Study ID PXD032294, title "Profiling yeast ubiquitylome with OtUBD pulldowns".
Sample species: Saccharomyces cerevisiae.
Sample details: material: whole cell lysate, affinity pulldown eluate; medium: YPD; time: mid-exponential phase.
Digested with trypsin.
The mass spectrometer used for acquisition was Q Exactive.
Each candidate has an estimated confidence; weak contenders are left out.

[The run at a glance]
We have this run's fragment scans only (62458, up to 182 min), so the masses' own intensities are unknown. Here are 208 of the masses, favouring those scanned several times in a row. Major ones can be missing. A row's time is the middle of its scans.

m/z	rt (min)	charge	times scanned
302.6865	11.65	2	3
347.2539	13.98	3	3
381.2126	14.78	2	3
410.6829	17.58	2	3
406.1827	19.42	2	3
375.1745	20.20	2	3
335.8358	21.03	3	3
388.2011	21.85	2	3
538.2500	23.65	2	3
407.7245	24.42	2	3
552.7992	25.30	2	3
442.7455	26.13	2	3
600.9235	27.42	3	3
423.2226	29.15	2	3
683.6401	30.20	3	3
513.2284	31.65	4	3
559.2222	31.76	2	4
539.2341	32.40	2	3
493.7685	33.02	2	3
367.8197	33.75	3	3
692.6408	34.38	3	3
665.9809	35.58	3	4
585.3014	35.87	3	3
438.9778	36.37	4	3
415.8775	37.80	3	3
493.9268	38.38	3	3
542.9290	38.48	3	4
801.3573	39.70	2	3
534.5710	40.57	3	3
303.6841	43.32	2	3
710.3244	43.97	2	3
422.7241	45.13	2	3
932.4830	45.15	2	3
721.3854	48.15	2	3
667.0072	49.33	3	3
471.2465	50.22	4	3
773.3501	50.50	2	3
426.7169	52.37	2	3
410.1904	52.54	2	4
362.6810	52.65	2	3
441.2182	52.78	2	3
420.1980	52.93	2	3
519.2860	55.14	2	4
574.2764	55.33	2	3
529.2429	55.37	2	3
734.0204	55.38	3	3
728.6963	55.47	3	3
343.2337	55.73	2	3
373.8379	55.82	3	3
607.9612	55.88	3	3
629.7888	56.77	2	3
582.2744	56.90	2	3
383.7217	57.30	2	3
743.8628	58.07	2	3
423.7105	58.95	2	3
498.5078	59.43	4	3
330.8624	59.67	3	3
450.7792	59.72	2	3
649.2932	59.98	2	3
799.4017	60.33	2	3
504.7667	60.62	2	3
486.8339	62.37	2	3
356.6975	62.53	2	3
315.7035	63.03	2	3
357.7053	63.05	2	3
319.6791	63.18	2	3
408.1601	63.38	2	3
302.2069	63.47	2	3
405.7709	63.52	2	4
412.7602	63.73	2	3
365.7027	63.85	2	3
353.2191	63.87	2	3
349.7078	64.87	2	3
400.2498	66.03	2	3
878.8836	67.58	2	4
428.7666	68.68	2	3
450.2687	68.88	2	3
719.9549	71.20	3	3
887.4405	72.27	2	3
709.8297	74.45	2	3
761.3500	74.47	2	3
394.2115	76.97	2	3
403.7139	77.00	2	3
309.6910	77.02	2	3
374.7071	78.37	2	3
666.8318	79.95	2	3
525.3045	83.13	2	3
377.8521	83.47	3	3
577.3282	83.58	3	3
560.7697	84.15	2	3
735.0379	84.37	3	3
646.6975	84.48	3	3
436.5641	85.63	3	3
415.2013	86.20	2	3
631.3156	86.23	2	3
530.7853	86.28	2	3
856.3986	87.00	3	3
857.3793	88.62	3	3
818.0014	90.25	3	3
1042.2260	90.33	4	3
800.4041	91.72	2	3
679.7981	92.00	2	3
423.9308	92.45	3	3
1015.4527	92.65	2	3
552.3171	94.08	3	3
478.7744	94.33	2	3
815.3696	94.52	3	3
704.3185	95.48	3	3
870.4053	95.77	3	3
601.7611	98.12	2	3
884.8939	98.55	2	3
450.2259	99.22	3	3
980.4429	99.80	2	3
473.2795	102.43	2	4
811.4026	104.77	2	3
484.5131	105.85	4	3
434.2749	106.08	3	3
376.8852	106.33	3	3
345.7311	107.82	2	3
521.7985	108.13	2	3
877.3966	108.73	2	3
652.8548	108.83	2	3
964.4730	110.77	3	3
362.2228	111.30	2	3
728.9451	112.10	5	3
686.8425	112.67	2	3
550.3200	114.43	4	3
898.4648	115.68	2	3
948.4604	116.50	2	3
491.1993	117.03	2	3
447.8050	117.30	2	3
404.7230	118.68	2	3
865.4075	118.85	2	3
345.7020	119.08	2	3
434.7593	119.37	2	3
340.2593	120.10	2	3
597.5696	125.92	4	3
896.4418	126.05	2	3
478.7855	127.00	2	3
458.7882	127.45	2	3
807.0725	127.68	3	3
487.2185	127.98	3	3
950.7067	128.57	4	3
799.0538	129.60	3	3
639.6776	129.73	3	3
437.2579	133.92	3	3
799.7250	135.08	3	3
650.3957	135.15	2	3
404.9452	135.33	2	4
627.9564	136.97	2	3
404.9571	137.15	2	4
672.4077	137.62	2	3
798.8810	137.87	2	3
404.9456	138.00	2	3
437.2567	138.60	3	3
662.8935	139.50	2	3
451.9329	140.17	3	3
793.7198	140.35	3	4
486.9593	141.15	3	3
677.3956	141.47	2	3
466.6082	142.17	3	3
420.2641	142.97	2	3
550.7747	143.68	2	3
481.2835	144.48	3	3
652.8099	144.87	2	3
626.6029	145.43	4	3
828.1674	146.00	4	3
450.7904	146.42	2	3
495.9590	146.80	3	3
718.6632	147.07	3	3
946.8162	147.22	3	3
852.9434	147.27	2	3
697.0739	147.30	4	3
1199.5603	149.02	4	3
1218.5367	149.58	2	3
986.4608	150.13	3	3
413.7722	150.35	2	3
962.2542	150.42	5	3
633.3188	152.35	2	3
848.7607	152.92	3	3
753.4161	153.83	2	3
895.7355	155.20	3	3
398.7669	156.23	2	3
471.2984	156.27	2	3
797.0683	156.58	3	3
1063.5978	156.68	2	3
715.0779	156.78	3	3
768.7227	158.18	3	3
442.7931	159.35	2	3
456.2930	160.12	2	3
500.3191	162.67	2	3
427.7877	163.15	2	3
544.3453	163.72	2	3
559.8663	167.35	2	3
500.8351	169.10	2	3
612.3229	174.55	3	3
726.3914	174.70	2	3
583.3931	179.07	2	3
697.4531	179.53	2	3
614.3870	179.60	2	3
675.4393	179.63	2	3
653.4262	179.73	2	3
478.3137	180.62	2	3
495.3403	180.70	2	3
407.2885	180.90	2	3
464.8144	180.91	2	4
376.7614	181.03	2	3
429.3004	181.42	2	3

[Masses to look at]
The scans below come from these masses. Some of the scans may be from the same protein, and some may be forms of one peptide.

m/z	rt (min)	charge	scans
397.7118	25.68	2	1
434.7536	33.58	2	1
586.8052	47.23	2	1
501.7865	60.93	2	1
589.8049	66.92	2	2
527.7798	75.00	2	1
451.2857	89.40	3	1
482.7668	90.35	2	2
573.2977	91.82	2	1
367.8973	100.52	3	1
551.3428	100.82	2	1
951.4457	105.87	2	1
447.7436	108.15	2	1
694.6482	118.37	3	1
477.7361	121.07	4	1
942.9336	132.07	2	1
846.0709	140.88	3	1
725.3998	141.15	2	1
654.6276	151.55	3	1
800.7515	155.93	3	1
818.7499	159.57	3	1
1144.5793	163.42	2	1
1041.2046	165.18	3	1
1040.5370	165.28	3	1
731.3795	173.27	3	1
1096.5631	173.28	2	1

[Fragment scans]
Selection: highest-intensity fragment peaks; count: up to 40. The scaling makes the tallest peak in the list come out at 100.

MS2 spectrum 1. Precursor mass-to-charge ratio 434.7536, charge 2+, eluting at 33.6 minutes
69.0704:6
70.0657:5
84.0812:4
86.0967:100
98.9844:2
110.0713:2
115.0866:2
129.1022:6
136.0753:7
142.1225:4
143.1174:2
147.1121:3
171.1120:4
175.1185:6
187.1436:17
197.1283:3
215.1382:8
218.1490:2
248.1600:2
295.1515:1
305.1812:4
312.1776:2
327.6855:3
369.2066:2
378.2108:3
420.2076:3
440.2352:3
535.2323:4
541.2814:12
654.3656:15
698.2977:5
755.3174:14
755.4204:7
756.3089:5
Annotated peaks:
| m/z | ion |
|---|---|
| 86.0967 | L/I immonium |
| 110.0713 | H immonium |
| 175.1185 | y1 |
| 187.1436 | a2 |
| 197.1283 | b2-H2O |
| 215.1382 | b2 |
| 295.1515 | y2-NH3 |
| 312.1776 | y2 |
| 327.6855 | y5^2 |
| 369.2066 | y6-H2O^2 |
| 378.2108 | y6^2 |
| 440.2352 | y3 |
| 541.2814 | y4 |
| 654.3656 | y5 |
| 755.4204 | y6 |
Peptide candidates: {"ITLTQHR": "secure, 99%"}
Protein: Alanine/arginine aminopeptidase (AAP1, P37898)
Likely also present: IGYDDSAK, charge 2, m/z 434.71; its peaks: y1 147.1121, b2 171.1120, y2 218.1490, y3 305.1812, y4 420.2076, y5 535.2323, y6 698.2977, y7 755.3174

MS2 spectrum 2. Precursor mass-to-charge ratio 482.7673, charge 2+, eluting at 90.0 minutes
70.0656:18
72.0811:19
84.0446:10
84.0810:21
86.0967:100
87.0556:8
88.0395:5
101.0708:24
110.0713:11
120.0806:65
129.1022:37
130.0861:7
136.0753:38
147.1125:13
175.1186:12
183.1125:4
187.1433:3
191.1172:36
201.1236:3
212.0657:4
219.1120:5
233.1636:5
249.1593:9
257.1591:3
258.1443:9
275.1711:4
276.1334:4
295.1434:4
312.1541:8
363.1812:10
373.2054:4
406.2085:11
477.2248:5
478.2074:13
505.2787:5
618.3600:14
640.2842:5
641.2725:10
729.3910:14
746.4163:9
Annotated peaks:
| m/z | ion |
|---|---|
| 72.0811 | V immonium |
| 84.0446 | Q-NH3 immonium |
| 84.0810 | K-NH3 immonium |
| 86.0967 | L/I immonium |
| 101.0708 | Q immonium |
| 120.0806 | F immonium |
| 129.1022 | y1-H2O |
| 130.0861 | y1-NH3 |
| 147.1125 | y1 |
| 191.1172 | a2 |
| 219.1120 | b2 |
| 257.1591 | y2-H2O |
| 258.1443 | y2-NH3 |
| 275.1711 | y2 |
| 276.1334 | int FQ |
| 406.2085 | y3 |
| 505.2787 | y4 |
| 618.3600 | y5 |
| 729.3910 | y6-NH3 |
| 746.4163 | y6 |
Peptide candidates: {"AFQLVMQK": "secure, 99%"}
Protein: mRNA 3'-end-processing protein RNA14 (RNA14, P25298)

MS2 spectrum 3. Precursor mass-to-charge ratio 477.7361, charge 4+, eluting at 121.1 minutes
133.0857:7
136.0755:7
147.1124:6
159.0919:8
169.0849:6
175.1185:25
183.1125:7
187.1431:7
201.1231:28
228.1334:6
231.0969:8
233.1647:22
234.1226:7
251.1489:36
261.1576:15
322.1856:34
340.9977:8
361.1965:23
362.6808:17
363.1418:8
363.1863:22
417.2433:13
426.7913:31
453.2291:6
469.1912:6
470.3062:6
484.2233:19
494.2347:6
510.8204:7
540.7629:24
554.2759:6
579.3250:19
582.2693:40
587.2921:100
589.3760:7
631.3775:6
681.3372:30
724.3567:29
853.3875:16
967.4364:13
Annotated peaks:
| m/z | ion |
|---|---|
| 159.0919 | W immonium |
| 175.1185 | y1 |
| 228.1334 | int LN |
| 233.1647 | int FL-CO |
| 251.1489 | b2 |
| 261.1576 | int FL |
| 322.1856 | b3 |
| 361.1965 | y2 |
| 362.6808 | y5^2 |
| 453.2291 | b4 |
| 484.2233 | y7^2 |
| 494.2347 | int LNEH |
| 540.7629 | y8^2 |
| 554.2759 | a5 |
| 582.2693 | b5 |
| 587.2921 | y4 |
| 681.3372 | b6 |
| 724.3567 | y5 |
| 853.3875 | y6 |
| 967.4364 | y7 |
Peptide candidates: {"LHAMEVFLNEHPEWR": "secure, 99%"}
Protein: Alpha,alpha-trehalose-phosphate synthase [UDP-forming] 56 kDa subunit (TPS1, Q00764)

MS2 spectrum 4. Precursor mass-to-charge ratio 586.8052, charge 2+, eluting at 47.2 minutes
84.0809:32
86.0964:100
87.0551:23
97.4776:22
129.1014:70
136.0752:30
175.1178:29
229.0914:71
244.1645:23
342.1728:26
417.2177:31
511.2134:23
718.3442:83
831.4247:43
Annotated peaks:
| m/z | ion |
|---|---|
| 86.0964 | L/I immonium |
| 87.0551 | a1 |
| 175.1178 | y1 |
| 229.0914 | b2 |
| 342.1728 | b3 |
| 718.3442 | y7 |
| 831.4247 | y8 |
Peptide candidates: {"NNLITGGQEAR": "probable, 90%"}
Protein: mRNA 3'-end-processing protein RNA14 (RNA14, P25298)

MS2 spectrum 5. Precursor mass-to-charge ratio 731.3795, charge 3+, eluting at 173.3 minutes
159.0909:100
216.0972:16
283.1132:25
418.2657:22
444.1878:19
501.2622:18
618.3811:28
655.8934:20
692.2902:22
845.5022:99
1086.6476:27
Annotated peaks:
| m/z | ion |
|---|---|
| 159.0909 | W immonium |
| 216.0972 | a2 |
| 418.2657 | y4 |
| 444.1878 | int WEQ |
| 618.3811 | y6 |
| 692.2902 | b6 |
| 845.5022 | y8 |
| 1086.6476 | y10 |
Peptide candidates: {"NEDSFVVWEQIINSLSALK": "probable, 90%"}
Protein: Alanine/arginine aminopeptidase (AAP1, P37898)

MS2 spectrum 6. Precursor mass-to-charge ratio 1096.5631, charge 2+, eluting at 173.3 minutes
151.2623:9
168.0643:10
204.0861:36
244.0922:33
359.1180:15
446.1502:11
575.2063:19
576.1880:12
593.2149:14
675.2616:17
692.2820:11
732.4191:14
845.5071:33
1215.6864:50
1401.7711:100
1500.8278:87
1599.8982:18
Annotated peaks:
| m/z | ion |
|---|---|
| 244.0922 | b2 |
| 359.1180 | b3 |
| 446.1502 | b4 |
| 575.2063 | b5-H2O |
| 576.1880 | b5-NH3 |
| 593.2149 | b5 |
| 675.2616 | b6-NH3 |
| 692.2820 | b6 |
| 732.4191 | y7 |
| 845.5071 | y8 |
| 1215.6864 | y11 |
| 1401.7711 | y12 |
| 1500.8278 | y13 |
| 1599.8982 | y14 |
Peptide candidates: {"NEDSFVVWEQIINSLSALK": "secure, 99%"}
Protein: Alanine/arginine aminopeptidase (AAP1, P37898)

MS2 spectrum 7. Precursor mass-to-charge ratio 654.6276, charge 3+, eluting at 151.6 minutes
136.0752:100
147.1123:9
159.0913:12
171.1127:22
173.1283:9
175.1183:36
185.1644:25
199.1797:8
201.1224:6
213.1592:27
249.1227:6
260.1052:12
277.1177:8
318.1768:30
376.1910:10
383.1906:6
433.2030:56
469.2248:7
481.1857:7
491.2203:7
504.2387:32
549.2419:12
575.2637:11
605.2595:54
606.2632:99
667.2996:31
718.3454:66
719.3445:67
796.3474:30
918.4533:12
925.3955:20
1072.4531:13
Annotated peaks:
| m/z | ion |
|---|---|
| 136.0752 | Y immonium |
| 147.1123 | y1 |
| 260.1052 | b2 |
| 318.1768 | y3 |
| 433.2030 | y4 |
| 504.2387 | y5 |
| 667.2996 | y6 |
| 796.3474 | y7 |
| 925.3955 | y8 |
| 1072.4531 | y9 |
Peptide candidates: {"MQSIAVEMFEEYAN(deam)GNK": "secure, 98%"}
Protein: Alanine/arginine aminopeptidase (AAP1, P37898)

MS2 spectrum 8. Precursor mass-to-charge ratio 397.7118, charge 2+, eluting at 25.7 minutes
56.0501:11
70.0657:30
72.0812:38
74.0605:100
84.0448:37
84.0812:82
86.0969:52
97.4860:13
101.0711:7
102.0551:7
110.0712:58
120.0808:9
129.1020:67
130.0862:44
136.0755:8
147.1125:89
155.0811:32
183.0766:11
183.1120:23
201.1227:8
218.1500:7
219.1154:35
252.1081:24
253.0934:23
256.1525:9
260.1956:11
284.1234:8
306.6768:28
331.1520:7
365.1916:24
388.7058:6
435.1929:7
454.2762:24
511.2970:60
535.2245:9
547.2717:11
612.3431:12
Annotated peaks:
| m/z | ion |
|---|---|
| 74.0605 | T immonium |
| 84.0448 | a1 |
| 84.0812 | K-NH3 immonium |
| 86.0969 | L/I immonium |
| 101.0711 | Q immonium |
| 110.0712 | H immonium |
| 129.1020 | y1-H2O |
| 130.0862 | y1-NH3 |
| 147.1125 | y1 |
| 155.0811 | a2 |
| 183.0766 | b2 |
| 252.1081 | int GGH |
| 256.1525 | y5^2 |
| 260.1956 | y2 |
| 284.1234 | b3 |
| 306.6768 | y6^2 |
| 365.1916 | int GGHL |
| 388.7058 | precursor-H2O^2 |
| 454.2762 | y4 |
| 511.2970 | y5 |
| 535.2245 | b6 |
| 612.3431 | y6 |
Peptide candidates: {"(pyro)-QATGGHLK": "secure, 99%"}
Protein: Long-chain-fatty-acid--CoA ligase 3 (FAA3, P39002)

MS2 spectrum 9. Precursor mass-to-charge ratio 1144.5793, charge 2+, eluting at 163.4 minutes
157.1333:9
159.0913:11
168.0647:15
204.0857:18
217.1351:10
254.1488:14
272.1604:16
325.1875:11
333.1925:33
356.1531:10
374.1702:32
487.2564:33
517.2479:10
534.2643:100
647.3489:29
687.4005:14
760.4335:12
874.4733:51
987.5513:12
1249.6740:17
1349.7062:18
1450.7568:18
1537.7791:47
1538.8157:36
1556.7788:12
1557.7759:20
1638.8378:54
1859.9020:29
Annotated peaks:
| m/z | ion |
|---|---|
| 157.1333 | a2 |
| 159.0913 | W immonium |
| 254.1488 | b3-H2O |
| 272.1604 | b3 |
| 325.1875 | b4-H2O |
| 333.1925 | y2 |
| 487.2564 | b6 |
| 517.2479 | y4-NH3 |
| 534.2643 | y4 |
| 647.3489 | y5 |
| 760.4335 | y6 |
| 874.4733 | y7 |
| 987.5513 | y8 |
| 1349.7062 | y11 |
| 1450.7568 | y12 |
| 1537.7791 | y13 |
| 1638.8378 | y14 |
Peptide candidates: {"ALSASGYTSTTNFLNLISNWK": "secure, 99%"}
Protein: Alanine/arginine aminopeptidase (AAP1, P37898)

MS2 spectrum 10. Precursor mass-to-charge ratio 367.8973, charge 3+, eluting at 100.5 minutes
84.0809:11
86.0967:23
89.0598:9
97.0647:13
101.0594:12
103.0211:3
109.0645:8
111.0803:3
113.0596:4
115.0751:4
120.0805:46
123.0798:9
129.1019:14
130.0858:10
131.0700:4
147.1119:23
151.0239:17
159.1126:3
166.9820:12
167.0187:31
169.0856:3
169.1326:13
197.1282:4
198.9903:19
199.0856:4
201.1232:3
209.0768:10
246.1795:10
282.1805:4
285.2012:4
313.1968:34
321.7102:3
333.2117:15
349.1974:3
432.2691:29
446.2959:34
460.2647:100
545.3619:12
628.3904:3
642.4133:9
Annotated peaks:
| m/z | ion |
|---|---|
| 84.0809 | K-NH3 immonium |
| 86.0967 | L/I immonium |
| 120.0805 | b2-NH3^2 |
| 129.1019 | y1-H2O |
| 130.0858 | y1-NH3 |
| 147.1119 | y1 |
| 169.1326 | int PV-CO |
| 197.1282 | int PV |
| 201.1232 | int LS |
| 246.1795 | y2 |
| 285.2012 | a3 |
| 313.1968 | b3 |
| 321.7102 | y6^2 |
| 333.2117 | y3 |
| 432.2691 | a4 |
| 446.2959 | y4 |
| 460.2647 | b4 |
| 545.3619 | y5 |
| 642.4133 | y6 |
Peptide candidates: {"RVGFPVLSVK": "secure, 99%"}
Protein: Alanine/arginine aminopeptidase (AAP1, P37898)

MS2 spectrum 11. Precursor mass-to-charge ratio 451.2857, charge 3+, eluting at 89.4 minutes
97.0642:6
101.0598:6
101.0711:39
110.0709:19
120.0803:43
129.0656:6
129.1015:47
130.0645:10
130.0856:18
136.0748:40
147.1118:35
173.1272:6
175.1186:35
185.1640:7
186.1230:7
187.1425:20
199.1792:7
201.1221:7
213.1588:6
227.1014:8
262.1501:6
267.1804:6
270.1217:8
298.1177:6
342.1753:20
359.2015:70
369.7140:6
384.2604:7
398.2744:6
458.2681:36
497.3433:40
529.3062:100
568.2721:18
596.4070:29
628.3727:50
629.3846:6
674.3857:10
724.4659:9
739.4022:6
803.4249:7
Annotated peaks:
| m/z | ion |
|---|---|
| 101.0711 | Q immonium |
| 175.1186 | y1 |
| 185.1640 | int VL-CO |
| 186.1230 | b2 |
| 213.1588 | int VL |
| 262.1501 | y2 |
| 267.1804 | b3-H2O |
| 342.1753 | y3-NH3 |
| 359.2015 | y3 |
| 369.7140 | y7-H2O^2 |
| 384.2604 | b4 |
| 458.2681 | y4 |
| 497.3433 | b5 |
| 529.3062 | y5 |
| 596.4070 | b6 |
| 628.3727 | y6 |
| 724.4659 | b7 |
| 739.4022 | y7-NH3 |
Peptide candidates: {"GKVVLVQVAVPSR": "secure, 99%"}
Protein: Alpha,alpha-trehalose-phosphate synthase [UDP-forming] 56 kDa subunit (TPS1, Q00764)

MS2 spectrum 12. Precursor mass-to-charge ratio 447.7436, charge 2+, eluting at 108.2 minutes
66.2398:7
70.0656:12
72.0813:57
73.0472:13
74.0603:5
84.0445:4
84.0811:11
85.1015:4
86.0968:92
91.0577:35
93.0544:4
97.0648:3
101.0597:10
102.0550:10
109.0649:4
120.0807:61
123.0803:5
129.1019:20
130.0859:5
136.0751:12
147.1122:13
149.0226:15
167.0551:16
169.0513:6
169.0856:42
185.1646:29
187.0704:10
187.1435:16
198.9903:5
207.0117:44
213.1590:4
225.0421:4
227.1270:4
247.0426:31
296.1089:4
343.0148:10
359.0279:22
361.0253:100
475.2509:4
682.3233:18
Annotated peaks:
| m/z | ion |
|---|---|
| 72.0813 | V immonium |
| 84.0811 | K-NH3 immonium |
| 86.0968 | L/I immonium |
| 129.1019 | y1-H2O |
| 130.0859 | y1-NH3 |
| 147.1122 | y1 |
| 185.1646 | a2 |
| 213.1590 | b2 |
| 296.1089 | y2 |
| 682.3233 | y6 |
Peptide candidates: {"VLSVLSC(mmts)K": "probable, 90%"}
Protein: Ethanolamine-phosphate cytidylyltransferase (ECT1, P33412)

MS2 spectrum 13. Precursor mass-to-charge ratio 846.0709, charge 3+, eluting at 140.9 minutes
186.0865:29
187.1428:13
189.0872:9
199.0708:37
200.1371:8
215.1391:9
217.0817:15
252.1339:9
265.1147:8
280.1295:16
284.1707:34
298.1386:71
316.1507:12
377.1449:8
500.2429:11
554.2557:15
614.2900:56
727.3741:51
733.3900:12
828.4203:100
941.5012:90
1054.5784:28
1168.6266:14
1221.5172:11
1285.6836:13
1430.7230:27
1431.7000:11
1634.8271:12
Annotated peaks:
| m/z | ion |
|---|---|
| 186.0865 | int AN |
| 187.1428 | int LT-CO |
| 189.0872 | a2 |
| 199.0708 | b2-H2O |
| 215.1391 | int LT |
| 217.0817 | b2 |
| 284.1707 | y2 |
| 298.1386 | b3-H2O |
| 316.1507 | b3 |
| 377.1449 | int DFN |
| 500.2429 | y4 |
| 554.2557 | b6-H2O |
| 614.2900 | y5 |
| 727.3741 | y6 |
| 828.4203 | y7 |
| 941.5012 | y8 |
| 1054.5784 | y9 |
| 1168.6266 | y10 |
| 1221.5172 | b12 |
| 1430.7230 | y12 |
| 1634.8271 | y14 |
Peptide candidates: {"ESVANANTDGFDFNLLTINSEHK": "secure, 99%"}
Protein: Signal recognition particle receptor subunit alpha homolog (SRP101, P32916)

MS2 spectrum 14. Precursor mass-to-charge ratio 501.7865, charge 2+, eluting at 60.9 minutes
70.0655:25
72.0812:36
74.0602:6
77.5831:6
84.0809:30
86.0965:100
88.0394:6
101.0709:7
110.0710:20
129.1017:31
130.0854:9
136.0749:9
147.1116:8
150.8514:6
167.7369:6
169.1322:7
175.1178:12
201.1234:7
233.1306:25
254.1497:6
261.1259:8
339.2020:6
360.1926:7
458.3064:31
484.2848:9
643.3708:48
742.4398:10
Annotated peaks:
| m/z | ion |
|---|---|
| 70.0655 | P immonium |
| 72.0812 | V immonium |
| 84.0809 | K-NH3 immonium |
| 86.0965 | L/I immonium |
| 101.0709 | Q immonium |
| 129.1017 | y1-H2O |
| 130.0854 | y1-NH3 |
| 147.1116 | y1 |
| 201.1234 | y2-NH3 |
| 233.1306 | a2 |
| 261.1259 | b2 |
| 339.2020 | int PLQ |
| 360.1926 | b3 |
| 643.3708 | y6 |
| 742.4398 | y7 |
Peptide candidates: {"M(ox)IVPLQSAK": "probable, 90%"}
Protein: Long-chain-fatty-acid--CoA ligase 3 (FAA3, P39002)

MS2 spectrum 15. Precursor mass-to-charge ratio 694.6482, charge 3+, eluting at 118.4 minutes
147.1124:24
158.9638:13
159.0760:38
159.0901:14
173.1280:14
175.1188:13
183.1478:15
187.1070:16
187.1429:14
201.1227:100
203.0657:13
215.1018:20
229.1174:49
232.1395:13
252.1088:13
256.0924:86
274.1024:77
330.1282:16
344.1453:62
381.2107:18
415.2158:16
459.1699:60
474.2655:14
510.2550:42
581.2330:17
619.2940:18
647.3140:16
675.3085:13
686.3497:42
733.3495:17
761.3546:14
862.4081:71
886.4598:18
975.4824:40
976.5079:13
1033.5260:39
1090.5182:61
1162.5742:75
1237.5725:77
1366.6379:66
Annotated peaks:
| m/z | ion |
|---|---|
| 147.1124 | y1 |
| 159.0760 | b2 |
| 187.1070 | int DV-CO |
| 201.1227 | y2-NH3 |
| 203.0657 | int SD |
| 215.1018 | int DV |
| 229.1174 | int DL |
| 252.1088 | int NH |
| 256.0924 | b3-H2O |
| 274.1024 | b3 |
| 330.1282 | int DDV |
| 344.1453 | int DLD |
| 381.2107 | y3 |
| 459.1699 | int DLDD |
| 510.2550 | y4 |
| 619.2940 | y10^2 |
| 647.3140 | y5 |
| 675.3085 | y11-NH3^2 |
| 733.3495 | y12^2 |
| 761.3546 | y6 |
| 862.4081 | y7 |
| 975.4824 | y8 |
| 1090.5182 | y9 |
| 1237.5725 | y10 |
Peptide candidates: {"ASDLDDVEFDLTNHEYAK": "secure, 99%"}
Protein: Protein CSF1 (CSF1, Q12150)

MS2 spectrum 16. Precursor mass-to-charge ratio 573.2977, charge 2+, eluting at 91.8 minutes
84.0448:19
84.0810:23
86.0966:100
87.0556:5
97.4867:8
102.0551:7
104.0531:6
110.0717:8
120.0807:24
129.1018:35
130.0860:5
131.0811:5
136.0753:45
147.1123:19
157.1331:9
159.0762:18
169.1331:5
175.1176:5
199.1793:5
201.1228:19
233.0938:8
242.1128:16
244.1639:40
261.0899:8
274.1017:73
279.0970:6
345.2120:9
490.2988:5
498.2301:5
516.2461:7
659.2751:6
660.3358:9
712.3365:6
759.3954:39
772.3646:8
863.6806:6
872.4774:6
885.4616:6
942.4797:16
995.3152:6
Annotated peaks:
| m/z | ion |
|---|---|
| 84.0448 | E-H2O immonium |
| 84.0810 | K-NH3 immonium |
| 86.0966 | L/I immonium |
| 102.0551 | E immonium |
| 129.1018 | y1-H2O |
| 130.0860 | y1-NH3 |
| 131.0811 | a2 |
| 147.1123 | y1 |
| 159.0762 | b2 |
| 244.1639 | y2 |
| 274.1017 | b3 |
| 345.2120 | y3 |
| 516.2461 | int VEWT |
| 660.3358 | y5 |
| 759.3954 | y6 |
| 872.4774 | y7 |
Peptide candidates: {"TGDIVEWTPK": "secure, 99%"}
Protein: Long-chain-fatty-acid--CoA ligase 3 (FAA3, P39002)

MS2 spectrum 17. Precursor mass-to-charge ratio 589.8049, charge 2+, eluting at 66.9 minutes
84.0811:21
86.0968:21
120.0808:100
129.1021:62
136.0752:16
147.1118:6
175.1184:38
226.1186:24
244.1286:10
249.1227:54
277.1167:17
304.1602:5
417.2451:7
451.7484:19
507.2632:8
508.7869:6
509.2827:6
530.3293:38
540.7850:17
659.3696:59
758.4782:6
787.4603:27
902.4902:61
Annotated peaks:
| m/z | ion |
|---|---|
| 84.0811 | K-NH3 immonium |
| 86.0968 | L/I immonium |
| 120.0808 | F immonium |
| 175.1184 | y1 |
| 244.1286 | int DK |
| 249.1227 | a2 |
| 277.1167 | b2 |
| 304.1602 | y2 |
| 417.2451 | y3 |
| 451.7484 | y7^2 |
| 507.2632 | y8-H2O^2 |
| 530.3293 | y4 |
| 659.3696 | y5 |
| 787.4603 | y6 |
| 902.4902 | y7 |
Peptide candidates: {"FEDKELLER": "secure, 99%"}
Protein: Alanine/arginine aminopeptidase (AAP1, P37898)

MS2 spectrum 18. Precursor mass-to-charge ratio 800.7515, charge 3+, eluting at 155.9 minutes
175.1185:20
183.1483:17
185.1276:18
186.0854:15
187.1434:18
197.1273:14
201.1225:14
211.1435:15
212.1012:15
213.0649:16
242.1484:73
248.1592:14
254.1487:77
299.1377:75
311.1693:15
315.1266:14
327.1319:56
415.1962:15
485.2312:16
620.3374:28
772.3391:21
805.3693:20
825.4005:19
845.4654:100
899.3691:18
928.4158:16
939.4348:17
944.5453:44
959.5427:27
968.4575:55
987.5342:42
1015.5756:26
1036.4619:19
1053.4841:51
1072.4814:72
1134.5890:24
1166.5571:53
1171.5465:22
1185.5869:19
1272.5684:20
Annotated peaks: none made
Peptide candidates: unidentified

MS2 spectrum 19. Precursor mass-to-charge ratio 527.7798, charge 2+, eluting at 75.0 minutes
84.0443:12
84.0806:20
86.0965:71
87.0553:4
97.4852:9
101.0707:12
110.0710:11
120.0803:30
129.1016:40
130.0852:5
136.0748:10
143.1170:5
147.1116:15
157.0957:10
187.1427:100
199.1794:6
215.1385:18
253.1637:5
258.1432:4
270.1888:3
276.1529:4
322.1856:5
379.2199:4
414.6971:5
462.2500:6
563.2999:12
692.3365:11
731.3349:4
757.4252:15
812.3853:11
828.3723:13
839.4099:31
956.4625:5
Annotated peaks:
| m/z | ion |
|---|---|
| 84.0443 | E-H2O immonium |
| 84.0806 | K-NH3 immonium |
| 86.0965 | L/I immonium |
| 120.0803 | F immonium |
| 129.1016 | y1-H2O |
| 130.0852 | y1-NH3 |
| 147.1116 | y1 |
| 187.1427 | a2 |
| 215.1385 | b2 |
| 258.1432 | y2-H2O |
| 276.1529 | y2 |
| 462.2500 | y4 |
| 563.2999 | y5 |
| 692.3365 | y6 |
| 839.4099 | y7 |
Peptide candidates: {"TLFETSVEK as its M+1 isotope": "secure, 99%"}
Protein: mRNA 3'-end-processing protein RNA14 (RNA14, P25298)

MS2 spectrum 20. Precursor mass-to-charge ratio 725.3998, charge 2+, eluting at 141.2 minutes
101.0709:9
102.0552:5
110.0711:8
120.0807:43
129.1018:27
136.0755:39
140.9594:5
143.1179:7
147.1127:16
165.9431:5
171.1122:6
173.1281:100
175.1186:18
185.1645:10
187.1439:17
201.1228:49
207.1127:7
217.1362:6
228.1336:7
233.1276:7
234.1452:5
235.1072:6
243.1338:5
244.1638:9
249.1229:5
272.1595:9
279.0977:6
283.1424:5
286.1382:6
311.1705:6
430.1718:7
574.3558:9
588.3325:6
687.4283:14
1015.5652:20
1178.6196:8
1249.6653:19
Annotated peaks:
| m/z | ion |
|---|---|
| 129.1018 | y1-H2O |
| 136.0755 | Y immonium |
| 143.1179 | int VA-CO |
| 147.1127 | y1 |
| 171.1122 | int VA |
| 173.1281 | a2 |
| 201.1228 | b2 |
| 207.1127 | int AY-CO |
| 228.1336 | int IN |
| 234.1452 | y2 |
| 235.1072 | int AY |
| 244.1638 | a3 |
| 272.1595 | b3 |
| 279.0977 | int YD |
| 574.3558 | y5 |
| 687.4283 | y6 |
| 1015.5652 | y9 |
| 1178.6196 | y10 |
| 1249.6653 | y11 |
Peptide candidates: {"TVAYDNVINLLSK": "secure, 99%"}
Protein: Protein CSF1 (CSF1, Q12150)

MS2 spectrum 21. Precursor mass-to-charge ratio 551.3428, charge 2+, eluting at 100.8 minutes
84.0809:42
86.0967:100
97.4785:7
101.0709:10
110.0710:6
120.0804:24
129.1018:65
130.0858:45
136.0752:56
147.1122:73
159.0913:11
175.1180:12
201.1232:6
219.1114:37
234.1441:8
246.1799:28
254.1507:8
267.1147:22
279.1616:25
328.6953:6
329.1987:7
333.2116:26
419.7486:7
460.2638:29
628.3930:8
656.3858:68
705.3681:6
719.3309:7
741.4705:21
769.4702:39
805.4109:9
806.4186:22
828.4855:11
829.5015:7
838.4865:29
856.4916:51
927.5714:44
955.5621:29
Same neutral mass as scan 10, in a different charge state and at about the same time. The peaks in common include scan 10's b4, y1, y2 and y3.
Annotated peaks:
| m/z | ion |
|---|---|
| 84.0809 | K-NH3 immonium |
| 86.0967 | L/I immonium |
| 120.0804 | F immonium |
| 129.1018 | y1-H2O |
| 130.0858 | y1-NH3 |
| 147.1122 | y1 |
| 201.1232 | int LS |
| 246.1799 | y2 |
| 279.1616 | b5^2 |
| 328.6953 | b6^2 |
| 333.2116 | y3 |
| 419.7486 | b8-H2O^2 |
| 460.2638 | b4 |
| 628.3930 | a6 |
| 656.3858 | b6 |
| 741.4705 | a7 |
| 769.4702 | b7 |
| 828.4855 | y8-H2O |
| 838.4865 | b8-H2O |
| 856.4916 | b8 |
| 927.5714 | a9 |
| 955.5621 | b9 |
Peptide candidates: {"RVGFPVLSVK": "secure, 99%"}
Protein: Alanine/arginine aminopeptidase (AAP1, P37898)

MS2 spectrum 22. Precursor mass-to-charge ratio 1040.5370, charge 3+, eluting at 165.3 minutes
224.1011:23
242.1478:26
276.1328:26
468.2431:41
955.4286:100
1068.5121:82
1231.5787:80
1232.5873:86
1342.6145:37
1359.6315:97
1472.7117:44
Annotated peaks:
| m/z | ion |
|---|---|
| 242.1478 | int QL |
| 276.1328 | int FQ |
| 468.2431 | y4 |
| 955.4286 | y8 |
| 1068.5121 | y9 |
| 1231.5787 | y10 |
| 1232.5873 | y10 iso1 |
| 1342.6145 | y11-NH3 |
| 1359.6315 | y11 |
| 1472.7117 | y12 |
Peptide candidates: {"IKDNPTNILSYFQLIQYLETQESYAK": "uncertain, 60%"}
Protein: mRNA 3'-end-processing protein RNA14 (RNA14, P25298), if the peptide is right

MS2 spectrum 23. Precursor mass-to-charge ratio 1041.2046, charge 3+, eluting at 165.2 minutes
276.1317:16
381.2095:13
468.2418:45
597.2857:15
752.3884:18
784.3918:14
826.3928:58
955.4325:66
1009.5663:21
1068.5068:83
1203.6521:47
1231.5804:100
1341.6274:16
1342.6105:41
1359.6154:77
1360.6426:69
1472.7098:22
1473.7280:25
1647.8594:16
Annotated peaks:
| m/z | ion |
|---|---|
| 276.1317 | int FQ |
| 381.2095 | y3 |
| 468.2418 | y4 |
| 597.2857 | y5 |
| 784.3918 | y13-H2O^2 |
| 826.3928 | y7 |
| 955.4325 | y8 |
| 1009.5663 | b9 |
| 1068.5068 | y9 |
| 1231.5804 | y10 |
| 1341.6274 | y11-H2O |
| 1342.6105 | y11-NH3 |
| 1359.6154 | y11 |
| 1472.7098 | y12 |
| 1647.8594 | b14 |
Peptide candidates: {"IKDNPTNILSYFQLIQYLETQESYAK as its M+2 isotope": "probable, 90%"}
Protein: mRNA 3'-end-processing protein RNA14 (RNA14, P25298)

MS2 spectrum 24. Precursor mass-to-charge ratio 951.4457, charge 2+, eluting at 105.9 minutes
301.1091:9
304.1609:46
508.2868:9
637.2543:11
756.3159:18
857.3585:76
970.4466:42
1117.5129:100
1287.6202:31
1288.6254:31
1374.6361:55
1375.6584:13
Annotated peaks:
| m/z | ion |
|---|---|
| 304.1609 | y2 |
| 756.3159 | y6 |
| 857.3585 | y7 |
| 970.4466 | y8 |
| 1117.5129 | y9 |
| 1287.6202 | y11 |
| 1288.6254 | y11 iso1 |
Peptide candidates: {"INGDQSGIFITSYSDER": "probable, 90%"}
Protein: Alanine/arginine aminopeptidase (AAP1, P37898)

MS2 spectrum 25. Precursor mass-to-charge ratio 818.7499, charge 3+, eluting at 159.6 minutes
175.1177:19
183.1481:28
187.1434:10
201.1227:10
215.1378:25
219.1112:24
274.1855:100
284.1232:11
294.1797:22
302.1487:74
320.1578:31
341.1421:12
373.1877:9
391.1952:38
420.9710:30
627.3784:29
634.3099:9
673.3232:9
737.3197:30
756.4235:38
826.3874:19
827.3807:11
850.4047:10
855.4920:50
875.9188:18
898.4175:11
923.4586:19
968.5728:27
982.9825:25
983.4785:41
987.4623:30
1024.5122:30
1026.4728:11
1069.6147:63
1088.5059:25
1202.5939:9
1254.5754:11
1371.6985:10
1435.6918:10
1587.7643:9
Annotated peaks:
| m/z | ion |
|---|---|
| 175.1177 | y1 |
| 187.1434 | int TL-CO |
| 201.1227 | int VT |
| 215.1378 | int TL |
| 219.1112 | int FA |
| 274.1855 | y2 |
| 302.1487 | b3-H2O |
| 320.1578 | b3 |
| 373.1877 | b4-H2O |
| 391.1952 | b4 |
| 673.3232 | y6-CH4SO |
| 737.3197 | y6 |
| 826.3874 | y14^2 |
| 850.4047 | y7 |
| 875.9188 | y15^2 |
| 923.4586 | y16-H2O^2 |
| 982.9825 | y17^2 |
| 983.4785 | y17^2 iso1 |
| 987.4623 | y8 |
| 1024.5122 | b19-H2O^2 |
| 1088.5059 | y9 |
| 1371.6985 | y12-CH4SO |
| 1435.6918 | y12 |
| 1587.7643 | y14-CH4SO |
Peptide candidates: {"ATFAVTLVSESFLTHLSNM(ox)DVR": "secure, 98%"}
Protein: Alanine/arginine aminopeptidase (AAP1, P37898)

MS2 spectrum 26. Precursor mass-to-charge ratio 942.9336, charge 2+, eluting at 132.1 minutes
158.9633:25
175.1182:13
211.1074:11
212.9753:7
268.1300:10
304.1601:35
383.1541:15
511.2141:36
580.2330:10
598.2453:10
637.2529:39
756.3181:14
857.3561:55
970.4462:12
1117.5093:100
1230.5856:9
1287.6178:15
Against scan 24, the neutral mass is about 17.02 Da lighter. Recurring here: scan 24's y2, y6, y7, y8, y9 and y11.
Annotated peaks:
| m/z | ion |
|---|---|
| 175.1182 | y1 |
| 211.1074 | b2 |
| 268.1300 | b3 |
| 304.1601 | y2 |
| 383.1541 | b4 |
| 511.2141 | b5 |
| 580.2330 | b6-H2O |
| 598.2453 | b6 |
| 637.2529 | b7-H2O |
| 756.3181 | y6 |
| 857.3561 | y7 |
| 970.4462 | y8 |
| 1117.5093 | y9 |
| 1230.5856 | y10 |
| 1287.6178 | y11 |
Peptide candidates: {"IN(-nh3)GDQSGIFITSYSDER": "favoured, 75%"}
Protein: Alanine/arginine aminopeptidase (AAP1, P37898), if the peptide is right

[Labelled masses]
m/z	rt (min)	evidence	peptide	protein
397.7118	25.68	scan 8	(pyro)-QATGGHLK	FAA3
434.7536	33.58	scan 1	ITLTQHR	AAP1
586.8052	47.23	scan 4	NNLITGGQEAR	RNA14
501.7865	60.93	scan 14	M(ox)IVPLQSAK	FAA3
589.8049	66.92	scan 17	FEDKELLER	AAP1
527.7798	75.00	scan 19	TLFETSVEK as its M+1 isotope	RNA14
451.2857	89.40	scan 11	GKVVLVQVAVPSR	TPS1
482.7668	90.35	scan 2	AFQLVMQK	RNA14
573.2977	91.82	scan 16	TGDIVEWTPK	FAA3
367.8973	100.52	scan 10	RVGFPVLSVK	AAP1
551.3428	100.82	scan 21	RVGFPVLSVK	AAP1
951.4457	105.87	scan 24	INGDQSGIFITSYSDER	AAP1
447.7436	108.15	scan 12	VLSVLSC(mmts)K	ECT1
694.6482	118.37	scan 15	ASDLDDVEFDLTNHEYAK	CSF1
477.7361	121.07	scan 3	LHAMEVFLNEHPEWR	TPS1
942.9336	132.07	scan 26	IN(-nh3)GDQSGIFITSYSDER (uncertain)	AAP1, if the peptide is right
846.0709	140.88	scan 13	ESVANANTDGFDFNLLTINSEHK	SRP101
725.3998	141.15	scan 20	TVAYDNVINLLSK	CSF1
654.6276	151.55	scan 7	MQSIAVEMFEEYAN(deam)GNK	AAP1
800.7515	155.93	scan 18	not assigned	-
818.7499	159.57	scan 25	ATFAVTLVSESFLTHLSNM(ox)DVR	AAP1
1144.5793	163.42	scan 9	ALSASGYTSTTNFLNLISNWK	AAP1
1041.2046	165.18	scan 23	IKDNPTNILSYFQLIQYLETQESYAK as its M+2 isotope	RNA14
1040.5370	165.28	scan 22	IKDNPTNILSYFQLIQYLETQESYAK (uncertain)	RNA14, if the peptide is right
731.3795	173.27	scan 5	NEDSFVVWEQIINSLSALK	AAP1
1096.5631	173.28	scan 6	NEDSFVVWEQIINSLSALK	AAP1

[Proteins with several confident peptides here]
- Scans 1, 5, 6, 7, 9, 10, 17, 21, 24 and 25: 8 peptides of Alanine/arginine aminopeptidase (AAP1, P37898). These scans cover residues 150-171, 448-457, 463-469, 520-536, 561-600, 660-676 and 726-734 of its 856 residues. Scan 26 may belong here too.
- Scans 2, 4, 19 and 23: 4 peptides of mRNA 3'-end-processing protein RNA14 (RNA14, P25298). These scans cover residues 35-60, 126-136, 142-149 and 504-512 of its 677 residues. Scan 22 may belong here too.
- Scans 3 and 11: 2 peptides of Alpha,alpha-trehalose-phosphate synthase [UDP-forming] 56 kDa subunit (TPS1, Q00764). These scans cover residues 304-331 of its 495 residues.
- Scans 8, 14 and 16: 3 peptides of Long-chain-fatty-acid--CoA ligase 3 (FAA3, P39002). These scans cover residues 187-195, 417-424 and 532-541 of its 694 residues.
- Scans 15 and 20: 2 peptides of Protein CSF1 (CSF1, Q12150). These scans cover residues 146-158 and 358-375 of its 2958 residues.